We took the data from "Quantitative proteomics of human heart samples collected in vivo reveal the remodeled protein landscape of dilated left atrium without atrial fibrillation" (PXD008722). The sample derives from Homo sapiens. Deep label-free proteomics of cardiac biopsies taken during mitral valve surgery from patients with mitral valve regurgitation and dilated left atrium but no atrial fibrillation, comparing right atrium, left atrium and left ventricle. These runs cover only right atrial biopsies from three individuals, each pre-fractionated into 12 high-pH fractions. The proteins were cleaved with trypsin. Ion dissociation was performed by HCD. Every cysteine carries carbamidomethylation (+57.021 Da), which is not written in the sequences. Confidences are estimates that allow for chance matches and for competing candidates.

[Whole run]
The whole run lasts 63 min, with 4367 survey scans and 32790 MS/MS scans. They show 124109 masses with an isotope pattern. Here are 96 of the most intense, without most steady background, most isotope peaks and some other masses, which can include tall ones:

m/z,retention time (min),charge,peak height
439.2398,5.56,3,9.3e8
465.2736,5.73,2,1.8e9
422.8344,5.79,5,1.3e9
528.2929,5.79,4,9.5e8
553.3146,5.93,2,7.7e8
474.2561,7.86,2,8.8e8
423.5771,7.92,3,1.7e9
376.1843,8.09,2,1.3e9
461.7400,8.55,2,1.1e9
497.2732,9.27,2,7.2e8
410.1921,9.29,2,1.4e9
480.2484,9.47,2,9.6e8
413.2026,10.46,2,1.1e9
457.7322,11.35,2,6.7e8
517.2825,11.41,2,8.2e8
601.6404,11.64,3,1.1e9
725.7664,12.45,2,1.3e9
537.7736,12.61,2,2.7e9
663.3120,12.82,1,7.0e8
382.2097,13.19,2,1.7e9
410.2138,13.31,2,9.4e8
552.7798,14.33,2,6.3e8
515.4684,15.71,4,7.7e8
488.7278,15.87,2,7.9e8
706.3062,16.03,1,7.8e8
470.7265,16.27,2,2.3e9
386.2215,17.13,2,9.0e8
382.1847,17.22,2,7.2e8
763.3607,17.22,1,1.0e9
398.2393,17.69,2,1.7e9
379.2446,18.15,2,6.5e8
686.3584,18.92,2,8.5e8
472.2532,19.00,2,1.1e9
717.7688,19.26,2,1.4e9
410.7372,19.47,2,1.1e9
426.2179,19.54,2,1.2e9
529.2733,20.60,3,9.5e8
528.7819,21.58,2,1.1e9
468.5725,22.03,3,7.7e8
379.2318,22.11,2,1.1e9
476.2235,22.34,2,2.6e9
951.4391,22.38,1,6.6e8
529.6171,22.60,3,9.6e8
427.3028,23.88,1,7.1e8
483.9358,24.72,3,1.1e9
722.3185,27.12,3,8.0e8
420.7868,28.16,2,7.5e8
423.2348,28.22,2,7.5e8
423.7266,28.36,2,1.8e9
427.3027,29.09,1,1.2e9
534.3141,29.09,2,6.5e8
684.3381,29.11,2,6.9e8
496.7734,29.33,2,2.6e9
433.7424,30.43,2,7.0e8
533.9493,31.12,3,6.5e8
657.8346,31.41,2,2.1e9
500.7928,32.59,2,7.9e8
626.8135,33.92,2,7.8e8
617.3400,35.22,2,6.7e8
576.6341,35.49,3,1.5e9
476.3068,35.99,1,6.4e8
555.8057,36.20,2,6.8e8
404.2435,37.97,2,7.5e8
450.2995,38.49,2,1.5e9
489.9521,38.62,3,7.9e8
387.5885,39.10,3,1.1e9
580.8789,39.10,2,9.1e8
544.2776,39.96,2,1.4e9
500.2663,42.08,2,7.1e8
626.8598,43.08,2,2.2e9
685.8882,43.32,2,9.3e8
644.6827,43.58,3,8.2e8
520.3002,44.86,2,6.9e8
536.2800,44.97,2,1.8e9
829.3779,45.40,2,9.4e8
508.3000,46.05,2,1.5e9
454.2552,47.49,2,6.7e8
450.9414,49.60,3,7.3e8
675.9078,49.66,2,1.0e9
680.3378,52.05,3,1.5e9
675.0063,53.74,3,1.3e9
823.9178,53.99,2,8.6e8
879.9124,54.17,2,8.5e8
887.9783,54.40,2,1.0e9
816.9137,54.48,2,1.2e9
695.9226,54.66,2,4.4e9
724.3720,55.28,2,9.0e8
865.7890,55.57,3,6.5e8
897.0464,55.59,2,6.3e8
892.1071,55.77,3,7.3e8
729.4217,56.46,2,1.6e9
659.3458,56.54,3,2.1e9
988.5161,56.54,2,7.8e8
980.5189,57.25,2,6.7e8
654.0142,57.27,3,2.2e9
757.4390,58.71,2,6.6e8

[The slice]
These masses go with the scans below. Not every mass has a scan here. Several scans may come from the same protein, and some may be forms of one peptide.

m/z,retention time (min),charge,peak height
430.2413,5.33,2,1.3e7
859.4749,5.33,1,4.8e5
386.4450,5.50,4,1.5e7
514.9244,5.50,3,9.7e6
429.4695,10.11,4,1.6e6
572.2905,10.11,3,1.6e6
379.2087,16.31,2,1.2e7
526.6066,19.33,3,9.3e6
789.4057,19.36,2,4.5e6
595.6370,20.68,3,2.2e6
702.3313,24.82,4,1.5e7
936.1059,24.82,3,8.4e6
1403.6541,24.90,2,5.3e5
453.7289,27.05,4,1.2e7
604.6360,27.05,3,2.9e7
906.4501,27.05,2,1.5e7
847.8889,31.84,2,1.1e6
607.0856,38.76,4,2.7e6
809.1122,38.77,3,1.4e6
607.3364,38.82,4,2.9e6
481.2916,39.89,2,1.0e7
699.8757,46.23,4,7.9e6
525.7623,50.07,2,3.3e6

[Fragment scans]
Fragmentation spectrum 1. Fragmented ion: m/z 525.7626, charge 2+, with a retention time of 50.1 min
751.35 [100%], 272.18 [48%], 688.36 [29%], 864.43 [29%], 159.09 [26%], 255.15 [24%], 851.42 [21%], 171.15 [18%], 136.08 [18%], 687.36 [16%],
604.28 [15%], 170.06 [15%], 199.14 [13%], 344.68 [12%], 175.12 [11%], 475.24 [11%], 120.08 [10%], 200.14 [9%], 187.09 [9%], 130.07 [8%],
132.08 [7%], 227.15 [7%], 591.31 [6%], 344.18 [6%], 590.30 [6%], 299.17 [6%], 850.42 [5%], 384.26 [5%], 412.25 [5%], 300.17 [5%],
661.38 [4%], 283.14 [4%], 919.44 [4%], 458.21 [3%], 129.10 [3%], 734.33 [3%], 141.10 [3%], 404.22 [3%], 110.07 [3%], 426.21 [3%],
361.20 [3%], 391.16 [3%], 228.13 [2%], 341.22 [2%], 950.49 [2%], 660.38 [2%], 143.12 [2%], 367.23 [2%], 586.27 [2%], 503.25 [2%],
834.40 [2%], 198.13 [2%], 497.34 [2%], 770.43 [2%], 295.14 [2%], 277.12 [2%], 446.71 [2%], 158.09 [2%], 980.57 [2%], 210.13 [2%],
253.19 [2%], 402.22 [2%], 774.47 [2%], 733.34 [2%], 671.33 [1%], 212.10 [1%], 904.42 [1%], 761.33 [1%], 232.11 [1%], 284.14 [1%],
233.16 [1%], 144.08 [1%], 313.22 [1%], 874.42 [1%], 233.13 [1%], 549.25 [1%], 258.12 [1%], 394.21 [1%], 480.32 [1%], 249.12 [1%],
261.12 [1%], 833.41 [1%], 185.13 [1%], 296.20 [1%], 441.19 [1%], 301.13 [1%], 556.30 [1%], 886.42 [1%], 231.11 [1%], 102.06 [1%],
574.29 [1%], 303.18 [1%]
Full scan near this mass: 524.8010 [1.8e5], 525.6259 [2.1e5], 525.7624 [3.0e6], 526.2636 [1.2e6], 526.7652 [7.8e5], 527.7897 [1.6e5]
Matched peaks: 102.06 (imm E), 120.08 (imm F), 158.09 (y(1)-NH3), 159.09 (imm W), 175.12 (y(1)), 249.12 (internal FE-CO), 272.18 (a(2)), 277.12 (internal FE), 300.17 (b(2)), 301.13 (internal NW), 361.20 (y(2)), 391.16 (internal FEN), 458.21 (y(3)-NH3), 475.24 (y(3)), 586.27 (y(4)-H2O), 604.28 (y(4)), 733.34 (y(5)-H2O), 734.33 (y(5)-NH3), 751.35 (y(5)), 864.43 (y(6))
Interpretation: WIFENWR [99%]
Source protein: Xin actin-binding repeat-containing protein 1 (XIRP1, Q702N8)

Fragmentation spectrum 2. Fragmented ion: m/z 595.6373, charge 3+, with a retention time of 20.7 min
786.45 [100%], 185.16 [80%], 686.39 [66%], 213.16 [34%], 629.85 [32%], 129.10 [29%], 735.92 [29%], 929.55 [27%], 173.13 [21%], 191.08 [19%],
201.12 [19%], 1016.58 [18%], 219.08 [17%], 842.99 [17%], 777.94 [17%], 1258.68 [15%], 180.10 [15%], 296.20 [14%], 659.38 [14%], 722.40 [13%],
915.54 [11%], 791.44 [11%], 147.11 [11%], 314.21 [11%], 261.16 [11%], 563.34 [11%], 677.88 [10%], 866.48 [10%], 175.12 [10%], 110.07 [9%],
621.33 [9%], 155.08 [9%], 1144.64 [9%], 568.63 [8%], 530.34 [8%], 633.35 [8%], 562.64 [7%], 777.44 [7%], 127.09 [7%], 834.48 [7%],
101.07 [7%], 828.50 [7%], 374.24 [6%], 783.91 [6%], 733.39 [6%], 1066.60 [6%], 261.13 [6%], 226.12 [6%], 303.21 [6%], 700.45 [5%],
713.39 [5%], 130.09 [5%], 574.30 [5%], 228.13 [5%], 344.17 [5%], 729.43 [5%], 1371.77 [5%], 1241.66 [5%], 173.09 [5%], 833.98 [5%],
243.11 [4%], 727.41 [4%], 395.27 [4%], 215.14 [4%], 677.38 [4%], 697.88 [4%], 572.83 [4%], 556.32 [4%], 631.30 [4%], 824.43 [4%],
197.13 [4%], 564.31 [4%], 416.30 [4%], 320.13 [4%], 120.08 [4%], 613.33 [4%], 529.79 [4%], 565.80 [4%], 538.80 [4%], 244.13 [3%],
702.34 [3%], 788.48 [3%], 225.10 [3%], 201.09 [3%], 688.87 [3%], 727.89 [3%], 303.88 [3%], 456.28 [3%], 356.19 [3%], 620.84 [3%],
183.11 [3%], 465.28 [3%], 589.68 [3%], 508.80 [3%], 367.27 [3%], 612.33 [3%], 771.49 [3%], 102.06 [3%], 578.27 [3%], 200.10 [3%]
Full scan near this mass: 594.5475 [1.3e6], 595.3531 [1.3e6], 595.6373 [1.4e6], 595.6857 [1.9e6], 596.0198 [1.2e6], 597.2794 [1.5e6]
Matched peaks: 101.07 (imm Q), 102.06 (imm E), 110.07 (imm H), 129.10 (y(1)-H2O), 130.09 (y(1)-NH3), 147.11 (y(1)), 155.08 (b(2)-CH4SO), 191.08 (a(2)), 219.08 (b(2)), 244.13 (y(2)-NH3), 261.16 (y(2)), 320.13 (b(3)), 374.24 (y(3)), 574.30 (p-CH4SO+++), 633.35 (y(11)++), 688.87 (y(12)-H2O++), 697.88 (y(12)++), 729.43 (y(6)), 733.39 (y(13)++), 783.91 (y(14)++), 866.48 (y(7)), 1066.60 (y(9))
Interpretation: M[Oxidation]ATAEAQSLHQQVLNK [90%]
Source protein: Xin actin-binding repeat-containing protein 1 (XIRP1, Q702N8)

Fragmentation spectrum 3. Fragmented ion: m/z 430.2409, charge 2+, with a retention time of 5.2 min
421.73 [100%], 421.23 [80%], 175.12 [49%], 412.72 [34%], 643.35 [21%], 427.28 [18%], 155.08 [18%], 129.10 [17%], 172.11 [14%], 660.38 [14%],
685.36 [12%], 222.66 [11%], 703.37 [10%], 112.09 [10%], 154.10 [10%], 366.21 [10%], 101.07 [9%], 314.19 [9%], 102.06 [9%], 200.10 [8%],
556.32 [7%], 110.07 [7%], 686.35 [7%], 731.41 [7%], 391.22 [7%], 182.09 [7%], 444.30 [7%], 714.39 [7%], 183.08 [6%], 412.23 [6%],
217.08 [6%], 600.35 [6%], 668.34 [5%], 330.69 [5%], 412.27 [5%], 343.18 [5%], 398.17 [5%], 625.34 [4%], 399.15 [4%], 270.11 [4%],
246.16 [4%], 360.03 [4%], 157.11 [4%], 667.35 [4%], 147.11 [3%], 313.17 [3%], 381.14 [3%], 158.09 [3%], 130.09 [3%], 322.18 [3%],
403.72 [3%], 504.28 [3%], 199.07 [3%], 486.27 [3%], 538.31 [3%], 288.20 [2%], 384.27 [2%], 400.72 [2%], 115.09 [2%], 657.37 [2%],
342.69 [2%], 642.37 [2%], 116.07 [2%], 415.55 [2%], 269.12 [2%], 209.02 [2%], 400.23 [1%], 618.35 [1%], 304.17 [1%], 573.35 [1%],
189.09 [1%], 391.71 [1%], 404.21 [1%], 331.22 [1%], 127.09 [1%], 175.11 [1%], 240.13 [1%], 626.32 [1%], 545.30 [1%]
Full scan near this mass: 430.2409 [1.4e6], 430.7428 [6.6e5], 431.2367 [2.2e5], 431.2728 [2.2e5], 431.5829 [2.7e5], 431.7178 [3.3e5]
Matched peaks: 101.07 (a(1)), 102.06 (imm E), 112.09 (imm R-NH3), 157.11 (y(1)-H2O), 158.09 (y(1)-NH3), 172.11 (a(2)), 175.12 (y(1)), 182.09 (b(2)-H2O), 183.08 (b(2)-NH3), 189.09 (internal SE-CO), 199.07 (internal SE-H2O), 200.10 (b(2)), 217.08 (internal SE), 269.12 (b(3)-H2O), 270.11 (b(3)-NH3), 314.19 (y(2)-NH3), 322.18 (y(5)-NH3++), 330.69 (y(5)++), 331.22 (y(2)), 343.18 (b(6)++), 366.21 (y(6)++), 398.17 (b(4)-H2O), 399.15 (b(4)-NH3), 421.23 (p-H2O++), 421.73 (p-NH3++), 427.28 (y(3)-NH3), 444.30 (y(3)), 486.27 (internal SELR), 556.32 (y(4)-NH3), 573.35 (y(4)), 642.37 (y(5)-H2O), 643.35 (y(5)-NH3), 657.37 (a(6)), 660.38 (y(5)), 667.35 (b(6)-H2O), 668.34 (b(6)-NH3), 685.36 (b(6)), 714.39 (y(6)-NH3), 731.41 (y(6))
Interpretation: QASELRR [99%]
Source protein: Xin actin-binding repeat-containing protein 1 (XIRP1, Q702N8)

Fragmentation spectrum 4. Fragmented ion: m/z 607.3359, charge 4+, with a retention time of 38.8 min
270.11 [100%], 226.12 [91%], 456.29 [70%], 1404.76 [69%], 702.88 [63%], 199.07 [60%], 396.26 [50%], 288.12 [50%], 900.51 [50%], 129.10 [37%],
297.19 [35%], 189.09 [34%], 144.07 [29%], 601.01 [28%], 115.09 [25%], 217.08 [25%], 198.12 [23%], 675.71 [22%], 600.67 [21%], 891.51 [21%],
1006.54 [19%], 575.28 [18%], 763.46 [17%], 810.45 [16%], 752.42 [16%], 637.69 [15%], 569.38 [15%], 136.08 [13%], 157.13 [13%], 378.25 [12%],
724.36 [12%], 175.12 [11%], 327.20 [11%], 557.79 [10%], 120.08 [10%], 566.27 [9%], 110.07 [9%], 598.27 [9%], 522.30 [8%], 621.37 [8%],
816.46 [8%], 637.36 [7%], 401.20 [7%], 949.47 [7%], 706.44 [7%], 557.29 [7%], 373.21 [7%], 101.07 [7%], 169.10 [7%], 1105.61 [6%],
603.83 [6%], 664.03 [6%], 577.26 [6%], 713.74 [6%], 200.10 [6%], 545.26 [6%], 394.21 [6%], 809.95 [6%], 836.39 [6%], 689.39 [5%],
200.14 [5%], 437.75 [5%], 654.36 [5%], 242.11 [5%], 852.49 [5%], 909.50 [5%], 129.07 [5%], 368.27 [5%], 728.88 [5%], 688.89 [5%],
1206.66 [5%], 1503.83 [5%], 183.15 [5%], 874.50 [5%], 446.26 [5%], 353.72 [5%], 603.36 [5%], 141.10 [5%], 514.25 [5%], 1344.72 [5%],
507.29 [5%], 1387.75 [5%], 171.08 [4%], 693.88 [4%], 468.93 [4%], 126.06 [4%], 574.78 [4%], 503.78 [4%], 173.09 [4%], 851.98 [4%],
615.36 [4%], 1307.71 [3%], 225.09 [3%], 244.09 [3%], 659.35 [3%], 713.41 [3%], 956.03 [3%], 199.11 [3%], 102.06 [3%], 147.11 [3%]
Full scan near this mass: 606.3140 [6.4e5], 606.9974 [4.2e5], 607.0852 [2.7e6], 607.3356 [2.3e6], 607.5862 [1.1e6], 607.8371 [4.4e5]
Matched peaks: 101.07 (imm Q), 110.07 (imm H), 141.10 (internal PA-CO), 169.10 (internal PA), 173.09 (internal TA), 175.12 (y(1)), 189.09 (a(2)), 198.12 (internal PQ-CO), 199.07 (b(2)-H2O), 199.11 (internal PT), 200.14 (internal AK), 217.08 (b(2)), 226.12 (internal PQ), 244.09 (internal DQ), 270.11 (b(3)-H2O), 288.12 (b(3)), 297.19 (internal PAK), 353.72 (y(6)++), 373.21 (a(4)), 394.21 (internal PQPA), 396.26 (internal PAKV), 401.20 (b(4)), 437.75 (y(8)-NH3++), 446.26 (y(8)++), 456.29 (y(4)), 468.93 (y(13)+++), 503.78 (y(9)++), 514.25 (internal PTTVD), 522.30 (internal PQPAK), 569.38 (y(5)), 600.67 (y(17)+++), 601.01 (y(17)+++ M+1), 603.83 (y(11)++), 621.37 (internal PQPAKV), 654.36 (y(12)++), 675.71 (y(19)+++), 693.88 (y(13)-H2O++), 702.88 (y(13)++), 706.44 (y(6)), 713.41 (y(20)+++), 713.74 (y(20)+++ M+1), 752.42 (y(14)++), 763.46 (y(7)), 816.46 (y(15)++), 851.98 (y(16)++), 852.49 (y(16)++ M+1), 874.50 (y(8)-NH3), 891.51 (y(8)), 900.51 (y(17)++), 956.03 (y(18)-NH3++), 1006.54 (y(9)), 1105.61 (y(10)), 1206.66 (y(11)), 1307.71 (y(12)), 1404.76 (y(13)), 1503.83 (y(14))
Interpretation: DTAIPQPAKVPTTVDQGHIPLAR selected as M+1 [99%]
Source protein: Xin actin-binding repeat-containing protein 1 (XIRP1, Q702N8)

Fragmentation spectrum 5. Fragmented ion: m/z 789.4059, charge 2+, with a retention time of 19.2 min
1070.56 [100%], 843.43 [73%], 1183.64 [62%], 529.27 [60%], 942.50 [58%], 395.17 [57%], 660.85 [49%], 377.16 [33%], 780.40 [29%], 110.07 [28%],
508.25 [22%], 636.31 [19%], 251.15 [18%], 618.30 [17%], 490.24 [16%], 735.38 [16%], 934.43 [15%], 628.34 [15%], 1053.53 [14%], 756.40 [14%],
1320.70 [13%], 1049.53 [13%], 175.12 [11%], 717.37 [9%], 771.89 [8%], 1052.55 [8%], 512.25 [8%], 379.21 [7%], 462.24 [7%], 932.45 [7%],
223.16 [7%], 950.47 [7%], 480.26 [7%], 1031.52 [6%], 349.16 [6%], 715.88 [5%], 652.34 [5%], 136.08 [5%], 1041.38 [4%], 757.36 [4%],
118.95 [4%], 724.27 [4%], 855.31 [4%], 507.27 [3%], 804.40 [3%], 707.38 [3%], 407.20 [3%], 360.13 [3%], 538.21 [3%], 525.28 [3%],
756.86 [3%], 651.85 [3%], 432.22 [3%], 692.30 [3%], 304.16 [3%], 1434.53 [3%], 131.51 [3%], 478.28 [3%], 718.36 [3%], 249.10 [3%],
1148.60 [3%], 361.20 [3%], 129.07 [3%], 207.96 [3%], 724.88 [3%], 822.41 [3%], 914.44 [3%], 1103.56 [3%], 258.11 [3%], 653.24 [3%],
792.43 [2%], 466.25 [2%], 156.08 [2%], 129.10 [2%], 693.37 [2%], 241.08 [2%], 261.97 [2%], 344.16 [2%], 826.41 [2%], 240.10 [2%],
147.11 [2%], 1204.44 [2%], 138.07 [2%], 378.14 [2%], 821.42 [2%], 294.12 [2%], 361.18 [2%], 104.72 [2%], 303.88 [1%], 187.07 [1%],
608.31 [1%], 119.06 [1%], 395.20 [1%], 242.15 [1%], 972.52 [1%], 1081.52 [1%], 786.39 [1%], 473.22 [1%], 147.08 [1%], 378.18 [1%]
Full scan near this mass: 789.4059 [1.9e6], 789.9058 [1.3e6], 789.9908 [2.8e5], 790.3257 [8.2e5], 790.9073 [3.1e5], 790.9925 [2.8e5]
Matched peaks: 110.07 (imm H), 129.07 (internal AG), 175.12 (y(1)), 187.07 (internal GE), 223.16 (internal HL-CO), 240.10 (b(2)-H2O), 241.08 (b(2)-NH3), 242.15 (internal LQ), 251.15 (internal HL), 258.11 (b(2)), 304.16 (y(2)), 344.16 (y(3)-NH3), 361.18 (y(3)), 377.16 (b(3)-H2O), 378.14 (b(3)-NH3), 379.21 (internal QHL), 395.17 (b(3)), 432.22 (y(4)), 478.28 (internal HLQV), 480.26 (a(4)), 490.24 (b(4)-H2O), 507.27 (internal QHLQ), 508.25 (b(4)), 512.25 (y(5)-NH3), 525.28 (b(9)++), 529.27 (y(5)), 608.31 (a(5)), 618.30 (b(5)-H2O), 628.34 (y(6)), 636.31 (b(5)), 651.85 (y(12)-H2O++), 652.34 (y(12)-NH3++), 660.85 (y(12)++), 707.38 (a(6)), 715.88 (y(13)-H2O++), 717.37 (b(6)-H2O), 724.88 (y(13)++), 735.38 (b(6)), 756.40 (y(7)), 780.40 (p-H2O++), 804.40 (b(7)-H2O), 822.41 (b(7)), 826.41 (y(8)-NH3), 843.43 (y(8)), 932.45 (b(8)-H2O), 942.50 (y(9)), 950.47 (b(8)), 1031.52 (b(9)-H2O), 1049.53 (b(9)), 1052.55 (y(10)-H2O), 1053.53 (y(10)-NH3), 1070.56 (y(10)), 1183.64 (y(11)), 1320.70 (y(12))
Interpretation: EQHLQVSQVPAGER [99%]
Source protein: Xin actin-binding repeat-containing protein 1 (XIRP1, Q702N8)

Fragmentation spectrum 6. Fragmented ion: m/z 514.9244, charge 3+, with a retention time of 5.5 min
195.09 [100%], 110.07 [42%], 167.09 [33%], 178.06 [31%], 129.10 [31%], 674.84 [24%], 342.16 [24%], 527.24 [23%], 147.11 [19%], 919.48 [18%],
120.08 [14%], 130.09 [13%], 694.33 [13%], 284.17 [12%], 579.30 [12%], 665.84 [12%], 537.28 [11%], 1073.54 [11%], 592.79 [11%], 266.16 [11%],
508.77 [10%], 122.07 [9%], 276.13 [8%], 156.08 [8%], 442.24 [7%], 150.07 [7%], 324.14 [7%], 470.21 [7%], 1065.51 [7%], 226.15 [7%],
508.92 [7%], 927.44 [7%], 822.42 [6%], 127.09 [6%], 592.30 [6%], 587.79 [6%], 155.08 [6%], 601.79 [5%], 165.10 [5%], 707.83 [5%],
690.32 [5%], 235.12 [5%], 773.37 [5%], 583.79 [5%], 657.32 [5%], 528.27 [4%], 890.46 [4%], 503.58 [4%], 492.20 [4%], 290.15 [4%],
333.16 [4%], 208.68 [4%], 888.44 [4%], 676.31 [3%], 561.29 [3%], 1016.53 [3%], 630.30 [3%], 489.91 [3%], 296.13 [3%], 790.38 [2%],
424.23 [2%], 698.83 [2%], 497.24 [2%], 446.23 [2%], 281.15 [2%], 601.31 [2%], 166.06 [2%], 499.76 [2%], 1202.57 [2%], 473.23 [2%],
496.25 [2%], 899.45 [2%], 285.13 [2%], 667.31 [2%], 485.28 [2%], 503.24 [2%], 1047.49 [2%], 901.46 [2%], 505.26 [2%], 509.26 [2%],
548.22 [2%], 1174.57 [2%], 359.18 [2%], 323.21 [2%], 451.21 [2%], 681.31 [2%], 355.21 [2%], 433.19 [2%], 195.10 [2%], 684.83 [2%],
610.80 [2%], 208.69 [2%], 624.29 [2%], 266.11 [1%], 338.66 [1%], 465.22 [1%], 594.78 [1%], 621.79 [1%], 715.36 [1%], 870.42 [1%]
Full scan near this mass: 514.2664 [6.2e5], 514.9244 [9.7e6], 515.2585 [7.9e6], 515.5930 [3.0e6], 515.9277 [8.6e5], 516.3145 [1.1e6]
Matched peaks: 110.07 (imm H), 120.08 (imm F), 127.09 (internal GP-CO), 129.10 (y(1)-H2O), 130.09 (y(1)-NH3), 147.11 (y(1)), 155.08 (internal GP), 167.09 (a(2)), 195.09 (b(2)), 226.15 (internal PK), 266.16 (y(2)-H2O), 276.13 (internal FQ), 281.15 (y(5)-H2O++), 284.17 (y(2)), 285.13 (internal HF), 290.15 (y(5)++), 296.13 (internal HSA), 323.21 (internal PPK), 324.14 (b(3)-H2O), 333.16 (internal FQG), 338.66 (y(6)-H2O++), 342.16 (b(3)), 355.21 (y(3)), 424.23 (y(4)-H2O), 433.19 (internal HSAH), 442.24 (y(4)), 470.21 (b(4)), 499.76 (y(9)-H2O++), 508.77 (y(9)++), 508.92 (p-H2O+++), 527.24 (b(5)), 528.27 (y(10)-H2O++), 537.28 (y(10)++), 561.29 (y(5)-H2O), 579.30 (y(5)), 592.30 (y(11)-H2O++), 592.79 (y(11)-NH3++), 594.78 (b(11)++), 601.31 (y(11)++), 624.29 (b(6)), 630.30 (b(12)++), 665.84 (y(12)-H2O++), 674.84 (y(12)++), 676.31 (y(6)-H2O), 690.32 (b(13)-NH3++), 694.33 (y(6)), 698.83 (b(13)++), 822.42 (y(7)), 901.46 (y(8)-H2O), 919.48 (y(8)), 1016.53 (y(9)), 1073.54 (y(10))
Interpretation: GHFQGPPKDHSAHK [99%]
Source protein: Xin actin-binding repeat-containing protein 1 (XIRP1, Q702N8)

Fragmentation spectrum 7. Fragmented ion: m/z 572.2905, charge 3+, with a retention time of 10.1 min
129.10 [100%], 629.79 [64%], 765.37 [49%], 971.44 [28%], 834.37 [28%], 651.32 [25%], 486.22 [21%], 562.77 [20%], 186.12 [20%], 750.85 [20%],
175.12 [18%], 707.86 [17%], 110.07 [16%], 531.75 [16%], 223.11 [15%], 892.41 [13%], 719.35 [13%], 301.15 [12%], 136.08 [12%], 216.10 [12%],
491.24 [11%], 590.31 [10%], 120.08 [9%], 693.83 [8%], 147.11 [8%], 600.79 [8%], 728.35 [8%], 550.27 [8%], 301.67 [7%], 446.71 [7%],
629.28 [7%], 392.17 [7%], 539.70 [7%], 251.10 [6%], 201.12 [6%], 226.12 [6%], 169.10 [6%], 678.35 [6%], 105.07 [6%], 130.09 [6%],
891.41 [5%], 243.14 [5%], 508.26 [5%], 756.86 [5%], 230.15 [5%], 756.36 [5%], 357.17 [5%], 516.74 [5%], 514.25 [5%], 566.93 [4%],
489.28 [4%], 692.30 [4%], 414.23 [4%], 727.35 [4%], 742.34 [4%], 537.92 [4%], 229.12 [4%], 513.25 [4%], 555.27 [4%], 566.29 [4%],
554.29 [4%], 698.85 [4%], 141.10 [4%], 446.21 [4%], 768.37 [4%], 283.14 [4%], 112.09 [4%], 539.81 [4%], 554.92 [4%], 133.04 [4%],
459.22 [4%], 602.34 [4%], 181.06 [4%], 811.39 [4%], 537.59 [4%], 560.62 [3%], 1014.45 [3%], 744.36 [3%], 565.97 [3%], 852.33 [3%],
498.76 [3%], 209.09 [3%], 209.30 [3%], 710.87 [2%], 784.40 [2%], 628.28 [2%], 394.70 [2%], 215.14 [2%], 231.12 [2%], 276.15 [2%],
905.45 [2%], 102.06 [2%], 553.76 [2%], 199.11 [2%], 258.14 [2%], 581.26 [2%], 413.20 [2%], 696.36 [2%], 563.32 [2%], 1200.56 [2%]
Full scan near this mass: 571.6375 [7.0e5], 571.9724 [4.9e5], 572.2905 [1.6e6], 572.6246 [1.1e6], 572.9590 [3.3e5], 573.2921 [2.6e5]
Matched peaks: 102.06 (imm E), 110.07 (imm H), 112.09 (imm R-NH3), 133.04 (imm C(cam)), 169.10 (b(2)-NH3), 175.12 (y(1)), 186.12 (b(2)), 199.11 (b(4)-NH3++), 258.14 (b(5)++), 283.14 (b(3)-H2O), 301.15 (b(3)), 392.17 (y(3)), 414.23 (b(4)), 486.22 (y(8)++), 491.24 (y(4)), 498.76 (b(9)++), 550.27 (y(9)++), 566.29 (p-H2O+++), 590.31 (y(5)), 600.79 (y(10)++), 651.32 (y(11)++), 698.85 (y(12)-H2O++), 707.86 (y(12)++), 719.35 (y(6)), 756.36 (y(13)-H2O++), 756.86 (y(13)-NH3++), 765.37 (y(13)++), 834.37 (y(7)), 971.44 (y(8))
Interpretation: GKDITTKHDEVVCGR [99%]
Source protein: Serine/threonine-protein kinase RIO3 (RIOK3, O14730)

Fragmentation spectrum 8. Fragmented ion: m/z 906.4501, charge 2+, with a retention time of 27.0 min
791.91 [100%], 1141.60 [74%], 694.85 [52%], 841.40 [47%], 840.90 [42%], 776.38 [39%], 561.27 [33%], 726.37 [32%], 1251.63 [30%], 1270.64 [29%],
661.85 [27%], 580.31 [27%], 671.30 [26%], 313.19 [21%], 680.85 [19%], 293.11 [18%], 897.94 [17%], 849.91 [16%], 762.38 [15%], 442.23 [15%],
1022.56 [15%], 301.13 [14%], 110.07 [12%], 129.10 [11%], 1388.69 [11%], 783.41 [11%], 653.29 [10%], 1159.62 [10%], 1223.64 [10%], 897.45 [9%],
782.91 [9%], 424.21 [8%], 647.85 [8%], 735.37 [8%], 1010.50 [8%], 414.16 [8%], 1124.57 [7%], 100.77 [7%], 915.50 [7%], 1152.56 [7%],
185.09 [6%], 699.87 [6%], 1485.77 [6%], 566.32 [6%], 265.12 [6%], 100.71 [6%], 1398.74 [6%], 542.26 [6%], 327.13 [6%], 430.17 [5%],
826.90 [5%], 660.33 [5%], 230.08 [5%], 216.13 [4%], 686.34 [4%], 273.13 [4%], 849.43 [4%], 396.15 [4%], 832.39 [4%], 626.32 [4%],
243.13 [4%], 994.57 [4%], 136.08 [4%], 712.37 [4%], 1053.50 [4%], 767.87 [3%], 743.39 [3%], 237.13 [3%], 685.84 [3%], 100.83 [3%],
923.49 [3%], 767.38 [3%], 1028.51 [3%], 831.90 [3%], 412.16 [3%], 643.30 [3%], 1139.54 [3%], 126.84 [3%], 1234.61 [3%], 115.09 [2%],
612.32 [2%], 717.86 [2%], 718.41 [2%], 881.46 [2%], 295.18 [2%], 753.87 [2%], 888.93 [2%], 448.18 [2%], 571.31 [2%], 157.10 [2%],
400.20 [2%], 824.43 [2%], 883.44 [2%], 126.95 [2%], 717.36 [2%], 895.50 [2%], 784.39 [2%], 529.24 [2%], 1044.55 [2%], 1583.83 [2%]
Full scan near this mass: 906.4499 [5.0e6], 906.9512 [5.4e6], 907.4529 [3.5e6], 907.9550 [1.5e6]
Matched peaks: 110.07 (imm H), 136.08 (imm Y), 157.10 (internal PS-CO), 185.09 (internal PS), 216.13 (internal SK), 230.08 (b(3)), 237.13 (internal VH), 243.13 (y(2)-H2O), 265.12 (internal YE-CO), 273.13 (internal HY-CO), 293.11 (internal YE), 295.18 (internal PSK-H2O), 301.13 (internal HY), 313.19 (internal PSK), 327.13 (b(4)), 396.15 (b(5)-H2O), 400.20 (internal VHY), 412.16 (internal HYE-H2O), 414.16 (b(5)), 430.17 (internal HYE), 442.23 (internal PSKE), 529.24 (internal VHYE), 542.26 (b(6)), 561.27 (y(4)), 571.31 (y(9)++), 626.32 (b(12)++), 643.30 (a(7)), 653.29 (b(7)-H2O), 660.33 (y(5)), 671.30 (b(7)), 685.84 (b(13)-H2O++), 686.34 (b(13)-NH3++), 694.85 (b(13)++), 699.87 (y(11)++), 743.39 (y(12)++), 767.38 (b(14)-H2O++), 767.87 (b(14)-NH3++), 776.38 (b(14)++), 782.91 (y(13)-H2O++), 783.41 (y(13)-H2O++ M+1), 791.91 (y(13)++), 831.90 (b(15)-H2O++), 832.39 (b(15)-NH3++), 840.90 (b(15)++), 841.40 (b(15)++ M+1), 849.43 (y(14)++), 897.45 (p-H2O++), 897.94 (p-NH3++), 915.50 (y(7)), 1044.55 (y(8)), 1053.50 (b(10)), 1124.57 (y(9)-NH3), 1141.60 (y(9)), 1152.56 (b(11)), 1223.64 (a(12)), 1234.61 (b(12)-NH3), 1251.63 (b(12)), 1270.64 (y(10)), 1388.69 (b(13)), 1398.74 (y(11)), 1485.77 (y(12))
Interpretation: GGDPSKEPERVVHYEI [99%]
Source protein: NADH dehydrogenase [ubiquinone] 1 beta subcomplex subunit 8, mitochondrial (NDUFB8, O95169)

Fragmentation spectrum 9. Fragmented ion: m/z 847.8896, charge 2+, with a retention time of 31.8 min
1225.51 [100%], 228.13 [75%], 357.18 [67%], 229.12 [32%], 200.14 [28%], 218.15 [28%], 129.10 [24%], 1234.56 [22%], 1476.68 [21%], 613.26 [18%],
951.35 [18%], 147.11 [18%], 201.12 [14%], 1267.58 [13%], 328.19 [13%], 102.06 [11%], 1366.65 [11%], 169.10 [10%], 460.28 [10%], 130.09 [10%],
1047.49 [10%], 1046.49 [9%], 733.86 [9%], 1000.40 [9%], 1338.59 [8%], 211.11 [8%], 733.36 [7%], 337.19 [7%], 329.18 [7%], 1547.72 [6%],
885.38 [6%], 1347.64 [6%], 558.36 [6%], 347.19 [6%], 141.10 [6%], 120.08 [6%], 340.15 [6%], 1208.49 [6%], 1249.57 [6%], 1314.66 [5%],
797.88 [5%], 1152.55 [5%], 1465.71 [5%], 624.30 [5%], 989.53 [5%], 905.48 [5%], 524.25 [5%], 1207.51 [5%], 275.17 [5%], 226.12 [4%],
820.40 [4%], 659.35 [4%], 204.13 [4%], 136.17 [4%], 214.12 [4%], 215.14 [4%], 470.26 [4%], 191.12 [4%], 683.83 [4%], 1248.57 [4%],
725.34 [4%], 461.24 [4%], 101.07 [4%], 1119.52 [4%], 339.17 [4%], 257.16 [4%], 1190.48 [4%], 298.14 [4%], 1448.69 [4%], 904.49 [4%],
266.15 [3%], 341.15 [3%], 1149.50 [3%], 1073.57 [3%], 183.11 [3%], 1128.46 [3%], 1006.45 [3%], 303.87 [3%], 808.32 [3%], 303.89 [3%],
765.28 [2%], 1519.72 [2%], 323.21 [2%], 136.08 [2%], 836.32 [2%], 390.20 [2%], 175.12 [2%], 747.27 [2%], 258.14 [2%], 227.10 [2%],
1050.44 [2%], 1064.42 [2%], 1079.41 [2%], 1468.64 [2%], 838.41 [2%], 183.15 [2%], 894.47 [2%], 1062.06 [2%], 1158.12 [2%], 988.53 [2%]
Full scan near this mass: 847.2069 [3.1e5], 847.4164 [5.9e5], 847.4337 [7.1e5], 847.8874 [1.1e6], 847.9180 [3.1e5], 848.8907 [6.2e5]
Matched peaks: 101.07 (imm Q), 102.06 (imm E), 129.10 (y(1)-H2O), 130.09 (y(1)-NH3), 136.08 (imm Y), 147.11 (y(1)), 200.14 (a(2)), 211.11 (b(2)-NH3), 226.12 (internal PQ), 228.13 (b(2)), 257.16 (y(2)-H2O), 258.14 (y(2)-NH3), 275.17 (y(2)), 329.18 (a(3)), 339.17 (b(3)-H2O), 340.15 (b(3)-NH3), 341.15 (internal PQD), 357.18 (b(3)), 390.20 (y(3)), 461.24 (y(4)), 470.26 (b(4)), 613.26 (y(10)++), 624.30 (y(5)), 725.34 (y(6)), 885.38 (y(7)), 1000.40 (y(8)), 1128.46 (y(9)), 1207.51 (y(10)-H2O), 1208.49 (y(10)-NH3), 1225.51 (y(10)), 1338.59 (y(11))
Interpretation: NLEIPQDCTYADQK [99%]
Source protein: Probable ATP-dependent RNA helicase DDX60 (DDX60, Q8IY21)

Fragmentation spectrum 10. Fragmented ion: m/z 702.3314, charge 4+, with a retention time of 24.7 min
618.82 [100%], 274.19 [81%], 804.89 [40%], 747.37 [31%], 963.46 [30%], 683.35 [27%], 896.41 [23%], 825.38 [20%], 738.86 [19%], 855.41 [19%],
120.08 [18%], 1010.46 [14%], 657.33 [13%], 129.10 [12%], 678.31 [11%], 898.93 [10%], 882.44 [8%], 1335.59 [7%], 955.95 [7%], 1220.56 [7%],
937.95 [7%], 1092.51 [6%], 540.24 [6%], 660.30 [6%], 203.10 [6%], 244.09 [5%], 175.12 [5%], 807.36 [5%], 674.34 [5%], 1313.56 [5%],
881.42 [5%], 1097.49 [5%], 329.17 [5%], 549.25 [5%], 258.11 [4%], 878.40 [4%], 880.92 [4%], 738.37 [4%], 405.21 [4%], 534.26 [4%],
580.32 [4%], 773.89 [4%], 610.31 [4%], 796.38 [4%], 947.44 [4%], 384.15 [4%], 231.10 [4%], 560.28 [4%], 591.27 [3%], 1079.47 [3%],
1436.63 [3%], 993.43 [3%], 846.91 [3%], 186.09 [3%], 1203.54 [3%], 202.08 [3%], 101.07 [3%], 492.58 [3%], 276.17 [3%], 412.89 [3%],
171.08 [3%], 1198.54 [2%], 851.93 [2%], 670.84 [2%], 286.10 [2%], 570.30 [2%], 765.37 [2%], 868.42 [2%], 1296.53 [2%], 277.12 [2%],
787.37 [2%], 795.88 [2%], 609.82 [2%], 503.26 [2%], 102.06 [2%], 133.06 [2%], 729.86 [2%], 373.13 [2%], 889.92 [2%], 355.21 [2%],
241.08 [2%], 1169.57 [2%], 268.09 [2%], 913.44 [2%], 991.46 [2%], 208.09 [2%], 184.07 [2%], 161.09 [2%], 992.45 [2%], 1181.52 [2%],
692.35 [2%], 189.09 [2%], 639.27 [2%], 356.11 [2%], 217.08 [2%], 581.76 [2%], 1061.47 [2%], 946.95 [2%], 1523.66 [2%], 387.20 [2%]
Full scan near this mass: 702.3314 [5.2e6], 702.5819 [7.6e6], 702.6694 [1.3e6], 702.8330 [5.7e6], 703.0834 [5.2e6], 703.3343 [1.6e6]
Matched peaks: 101.07 (imm Q), 102.06 (imm E), 120.08 (imm F), 161.09 (internal ST-CO), 171.08 (internal ST-H2O), 175.12 (y(1)), 184.07 (internal NS-H2O), 186.09 (internal AN), 189.09 (internal ST), 202.08 (internal NS), 217.08 (internal TD), 244.09 (internal DQ), 258.11 (internal QE), 274.19 (y(2)), 276.17 (b(2)), 277.12 (internal FE), 329.17 (y(7)++), 355.21 (internal PTR), 373.13 (internal DQE), 384.15 (internal PGGGD), 387.20 (b(3)-H2O), 405.21 (b(3)), 412.89 (y(12)+++), 503.26 (y(5)), 534.26 (b(4)), 540.24 (b(10)-H2O++), 549.25 (b(10)++), 560.28 (y(6)), 570.30 (y(11)++), 580.32 (internal PTRPQ), 591.27 (b(5)), 609.82 (y(12)-H2O++), 610.31 (y(12)-NH3++), 618.82 (y(12)++), 657.33 (y(7)), 660.30 (b(6)-H2O), 674.34 (y(13)-H2O++), 678.31 (b(6)), 683.35 (y(13)++), 738.37 (y(14)-H2O++), 738.86 (y(14)-NH3++), 747.37 (y(14)++), 795.88 (y(15)-H2O++), 796.38 (y(15)-NH3++), 804.89 (y(15)++), 807.36 (b(7)-H2O), 825.38 (b(7)), 846.91 (y(16)-NH3++), 855.41 (y(16)++), 868.42 (a(8)), 878.40 (b(8)-H2O), 882.44 (y(9)), 889.92 (y(17)-H2O++), 896.41 (b(8)), 898.93 (y(17)++), 946.95 (y(18)-H2O++), 947.44 (y(18)-NH3++), 955.95 (y(18)++), 991.46 (y(19)++), 992.45 (b(9)-H2O), 993.43 (b(9)-NH3), 1010.46 (b(9)), 1079.47 (b(10)-H2O), 1097.49 (b(10)), 1181.52 (b(11)-NH3), 1198.54 (b(11)), 1296.53 (b(12)-NH3), 1313.56 (b(12))
Interpretation: KFEEGSFANSTDQEPTRPQPGGGDVR [99%]
Source protein: Xin actin-binding repeat-containing protein 1 (XIRP1, Q702N8)

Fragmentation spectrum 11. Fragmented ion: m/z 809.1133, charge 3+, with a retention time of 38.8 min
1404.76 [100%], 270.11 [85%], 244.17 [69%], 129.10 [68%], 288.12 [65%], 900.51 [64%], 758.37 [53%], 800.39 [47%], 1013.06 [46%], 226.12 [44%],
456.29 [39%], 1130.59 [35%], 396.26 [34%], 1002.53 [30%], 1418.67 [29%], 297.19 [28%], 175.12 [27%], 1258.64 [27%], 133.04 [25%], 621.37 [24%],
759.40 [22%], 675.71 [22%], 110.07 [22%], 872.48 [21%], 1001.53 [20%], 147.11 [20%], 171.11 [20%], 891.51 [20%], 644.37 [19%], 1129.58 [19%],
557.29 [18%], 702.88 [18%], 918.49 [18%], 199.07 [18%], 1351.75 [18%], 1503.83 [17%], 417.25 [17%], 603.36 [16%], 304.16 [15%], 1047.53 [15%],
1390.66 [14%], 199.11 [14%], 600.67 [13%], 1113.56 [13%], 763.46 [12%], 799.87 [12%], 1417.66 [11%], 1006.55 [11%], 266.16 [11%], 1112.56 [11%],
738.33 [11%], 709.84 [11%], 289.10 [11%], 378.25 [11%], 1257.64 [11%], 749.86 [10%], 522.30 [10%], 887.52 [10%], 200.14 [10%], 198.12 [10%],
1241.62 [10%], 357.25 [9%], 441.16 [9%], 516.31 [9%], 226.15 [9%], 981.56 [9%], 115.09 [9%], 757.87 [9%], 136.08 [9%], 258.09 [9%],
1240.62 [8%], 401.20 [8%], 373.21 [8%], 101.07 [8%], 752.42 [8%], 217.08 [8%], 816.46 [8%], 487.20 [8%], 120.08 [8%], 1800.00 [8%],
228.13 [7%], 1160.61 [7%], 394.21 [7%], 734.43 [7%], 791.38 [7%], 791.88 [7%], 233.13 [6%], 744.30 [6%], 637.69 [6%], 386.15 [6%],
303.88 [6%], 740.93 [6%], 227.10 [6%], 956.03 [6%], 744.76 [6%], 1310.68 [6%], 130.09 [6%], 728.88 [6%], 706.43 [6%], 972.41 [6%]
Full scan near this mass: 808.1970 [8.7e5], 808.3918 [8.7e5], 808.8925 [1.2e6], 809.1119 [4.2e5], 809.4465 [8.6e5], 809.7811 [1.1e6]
Matched peaks: 101.07 (imm Q), 110.07 (imm H), 175.12 (y(1)), 199.07 (b(2)-H2O), 217.08 (b(2)), 270.11 (b(3)-H2O), 288.12 (b(3)), 297.19 (internal PAK), 373.21 (a(4)), 394.21 (internal PQPA), 396.26 (internal PAKV), 401.20 (b(4)), 456.29 (y(4)), 522.30 (internal PQPAK), 621.37 (internal PQPAKV), 702.88 (y(13)++), 706.43 (y(6)), 752.42 (y(14)++), 759.40 (b(15)-NH3++), 763.46 (y(7)), 816.46 (y(15)++), 891.51 (y(8)), 900.51 (y(17)++), 956.03 (y(18)-NH3++), 1006.55 (y(9)), 1013.06 (y(19)++), 1404.76 (y(13)), 1503.83 (y(14)), 1800.00 (y(17))
Interpretation: DTAIPQPAKVPTTVDQGHIPLAR [99%]
Source protein: Xin actin-binding repeat-containing protein 1 (XIRP1, Q702N8)
Likely co-fragmented peptide: TPCQQELDQVLER (2+), giving 199.11 (b(2)), 304.16 (y(2)), 417.25 (y(3)), 487.20 (b(4)), 516.31 (y(4)), 644.37 (y(5)), 744.30 (b(6)), 872.48 (y(7)), 972.41 (b(8)), 1001.53 (y(8)), 1129.58 (y(9)), 1257.64 (y(10)), 1417.66 (y(11))

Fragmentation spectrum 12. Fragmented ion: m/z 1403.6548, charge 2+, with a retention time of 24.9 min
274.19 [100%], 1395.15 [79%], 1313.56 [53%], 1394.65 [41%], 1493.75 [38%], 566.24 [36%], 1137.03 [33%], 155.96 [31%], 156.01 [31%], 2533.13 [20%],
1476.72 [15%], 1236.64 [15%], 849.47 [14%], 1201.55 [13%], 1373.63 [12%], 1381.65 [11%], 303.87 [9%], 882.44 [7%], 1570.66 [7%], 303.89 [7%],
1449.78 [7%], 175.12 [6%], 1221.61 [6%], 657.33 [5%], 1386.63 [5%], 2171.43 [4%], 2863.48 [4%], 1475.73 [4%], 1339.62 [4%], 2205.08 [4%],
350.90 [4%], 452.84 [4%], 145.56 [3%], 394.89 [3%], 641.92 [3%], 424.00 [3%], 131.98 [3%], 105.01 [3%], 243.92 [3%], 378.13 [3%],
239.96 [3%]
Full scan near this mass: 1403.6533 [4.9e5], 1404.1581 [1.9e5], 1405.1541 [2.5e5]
The same neutral mass as scan 10, at another charge and at about the same time. The peaks in common include scan 10's b(12), y(1), y(2), y(7) and y(9).
Matched peaks: 175.12 (y(1)), 274.19 (y(2)), 657.33 (y(7)), 882.44 (y(9)), 1137.03 (y(22)++), 1201.55 (y(23)++), 1236.64 (y(12)), 1313.56 (b(12)), 1394.65 (p-H2O++), 1395.15 (p-NH3++), 1475.73 (y(14)-H2O), 1476.72 (y(14)-NH3), 1493.75 (y(14)), 1570.66 (b(14)), 2533.13 (b(24))
Interpretation: KFEEGSFANSTDQEPTRPQPGGGDVR [90%]
Source protein: Xin actin-binding repeat-containing protein 1 (XIRP1, Q702N8)

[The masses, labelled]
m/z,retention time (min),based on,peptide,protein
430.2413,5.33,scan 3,QASELRR,XIRP1
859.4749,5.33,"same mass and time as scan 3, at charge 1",QASELRR,XIRP1
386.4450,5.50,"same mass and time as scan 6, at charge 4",GHFQGPPKDHSAHK,XIRP1
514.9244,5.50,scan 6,GHFQGPPKDHSAHK,XIRP1
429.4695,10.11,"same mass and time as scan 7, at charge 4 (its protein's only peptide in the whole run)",GKDITTKHDEVVCGR,RIOK3 (rests on one peptide)
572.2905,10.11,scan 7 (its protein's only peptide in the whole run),GKDITTKHDEVVCGR,RIOK3 (rests on one peptide)
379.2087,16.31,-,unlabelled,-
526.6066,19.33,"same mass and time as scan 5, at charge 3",EQHLQVSQVPAGER,XIRP1
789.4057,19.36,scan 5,EQHLQVSQVPAGER,XIRP1
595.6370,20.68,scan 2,M[Oxidation]ATAEAQSLHQQVLNK,XIRP1
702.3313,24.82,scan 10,KFEEGSFANSTDQEPTRPQPGGGDVR,XIRP1
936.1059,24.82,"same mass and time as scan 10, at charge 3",KFEEGSFANSTDQEPTRPQPGGGDVR,XIRP1
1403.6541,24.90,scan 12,KFEEGSFANSTDQEPTRPQPGGGDVR,XIRP1
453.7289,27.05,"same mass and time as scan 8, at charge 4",GGDPSKEPERVVHYEI,NDUFB8
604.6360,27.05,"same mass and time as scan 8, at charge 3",GGDPSKEPERVVHYEI,NDUFB8
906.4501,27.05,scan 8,GGDPSKEPERVVHYEI,NDUFB8
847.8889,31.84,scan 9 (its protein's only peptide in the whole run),NLEIPQDCTYADQK,DDX60 (rests on one peptide)
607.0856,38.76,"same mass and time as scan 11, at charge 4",DTAIPQPAKVPTTVDQGHIPLAR,XIRP1
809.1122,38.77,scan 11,DTAIPQPAKVPTTVDQGHIPLAR,XIRP1
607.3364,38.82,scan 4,DTAIPQPAKVPTTVDQGHIPLAR selected as M+1,XIRP1
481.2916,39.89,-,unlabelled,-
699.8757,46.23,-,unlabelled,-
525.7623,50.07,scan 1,WIFENWR,XIRP1

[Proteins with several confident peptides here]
- Scans 1, 2, 3, 4, 5, 6, 10, 11 and 12: 7 peptides of Xin actin-binding repeat-containing protein 1 (XIRP1, Q702N8). These scans cover residues 50-56, 96-102, 129-154, 643-656, 1060-1075, 1367-1389 and 1572-1585 of its 1843 residues.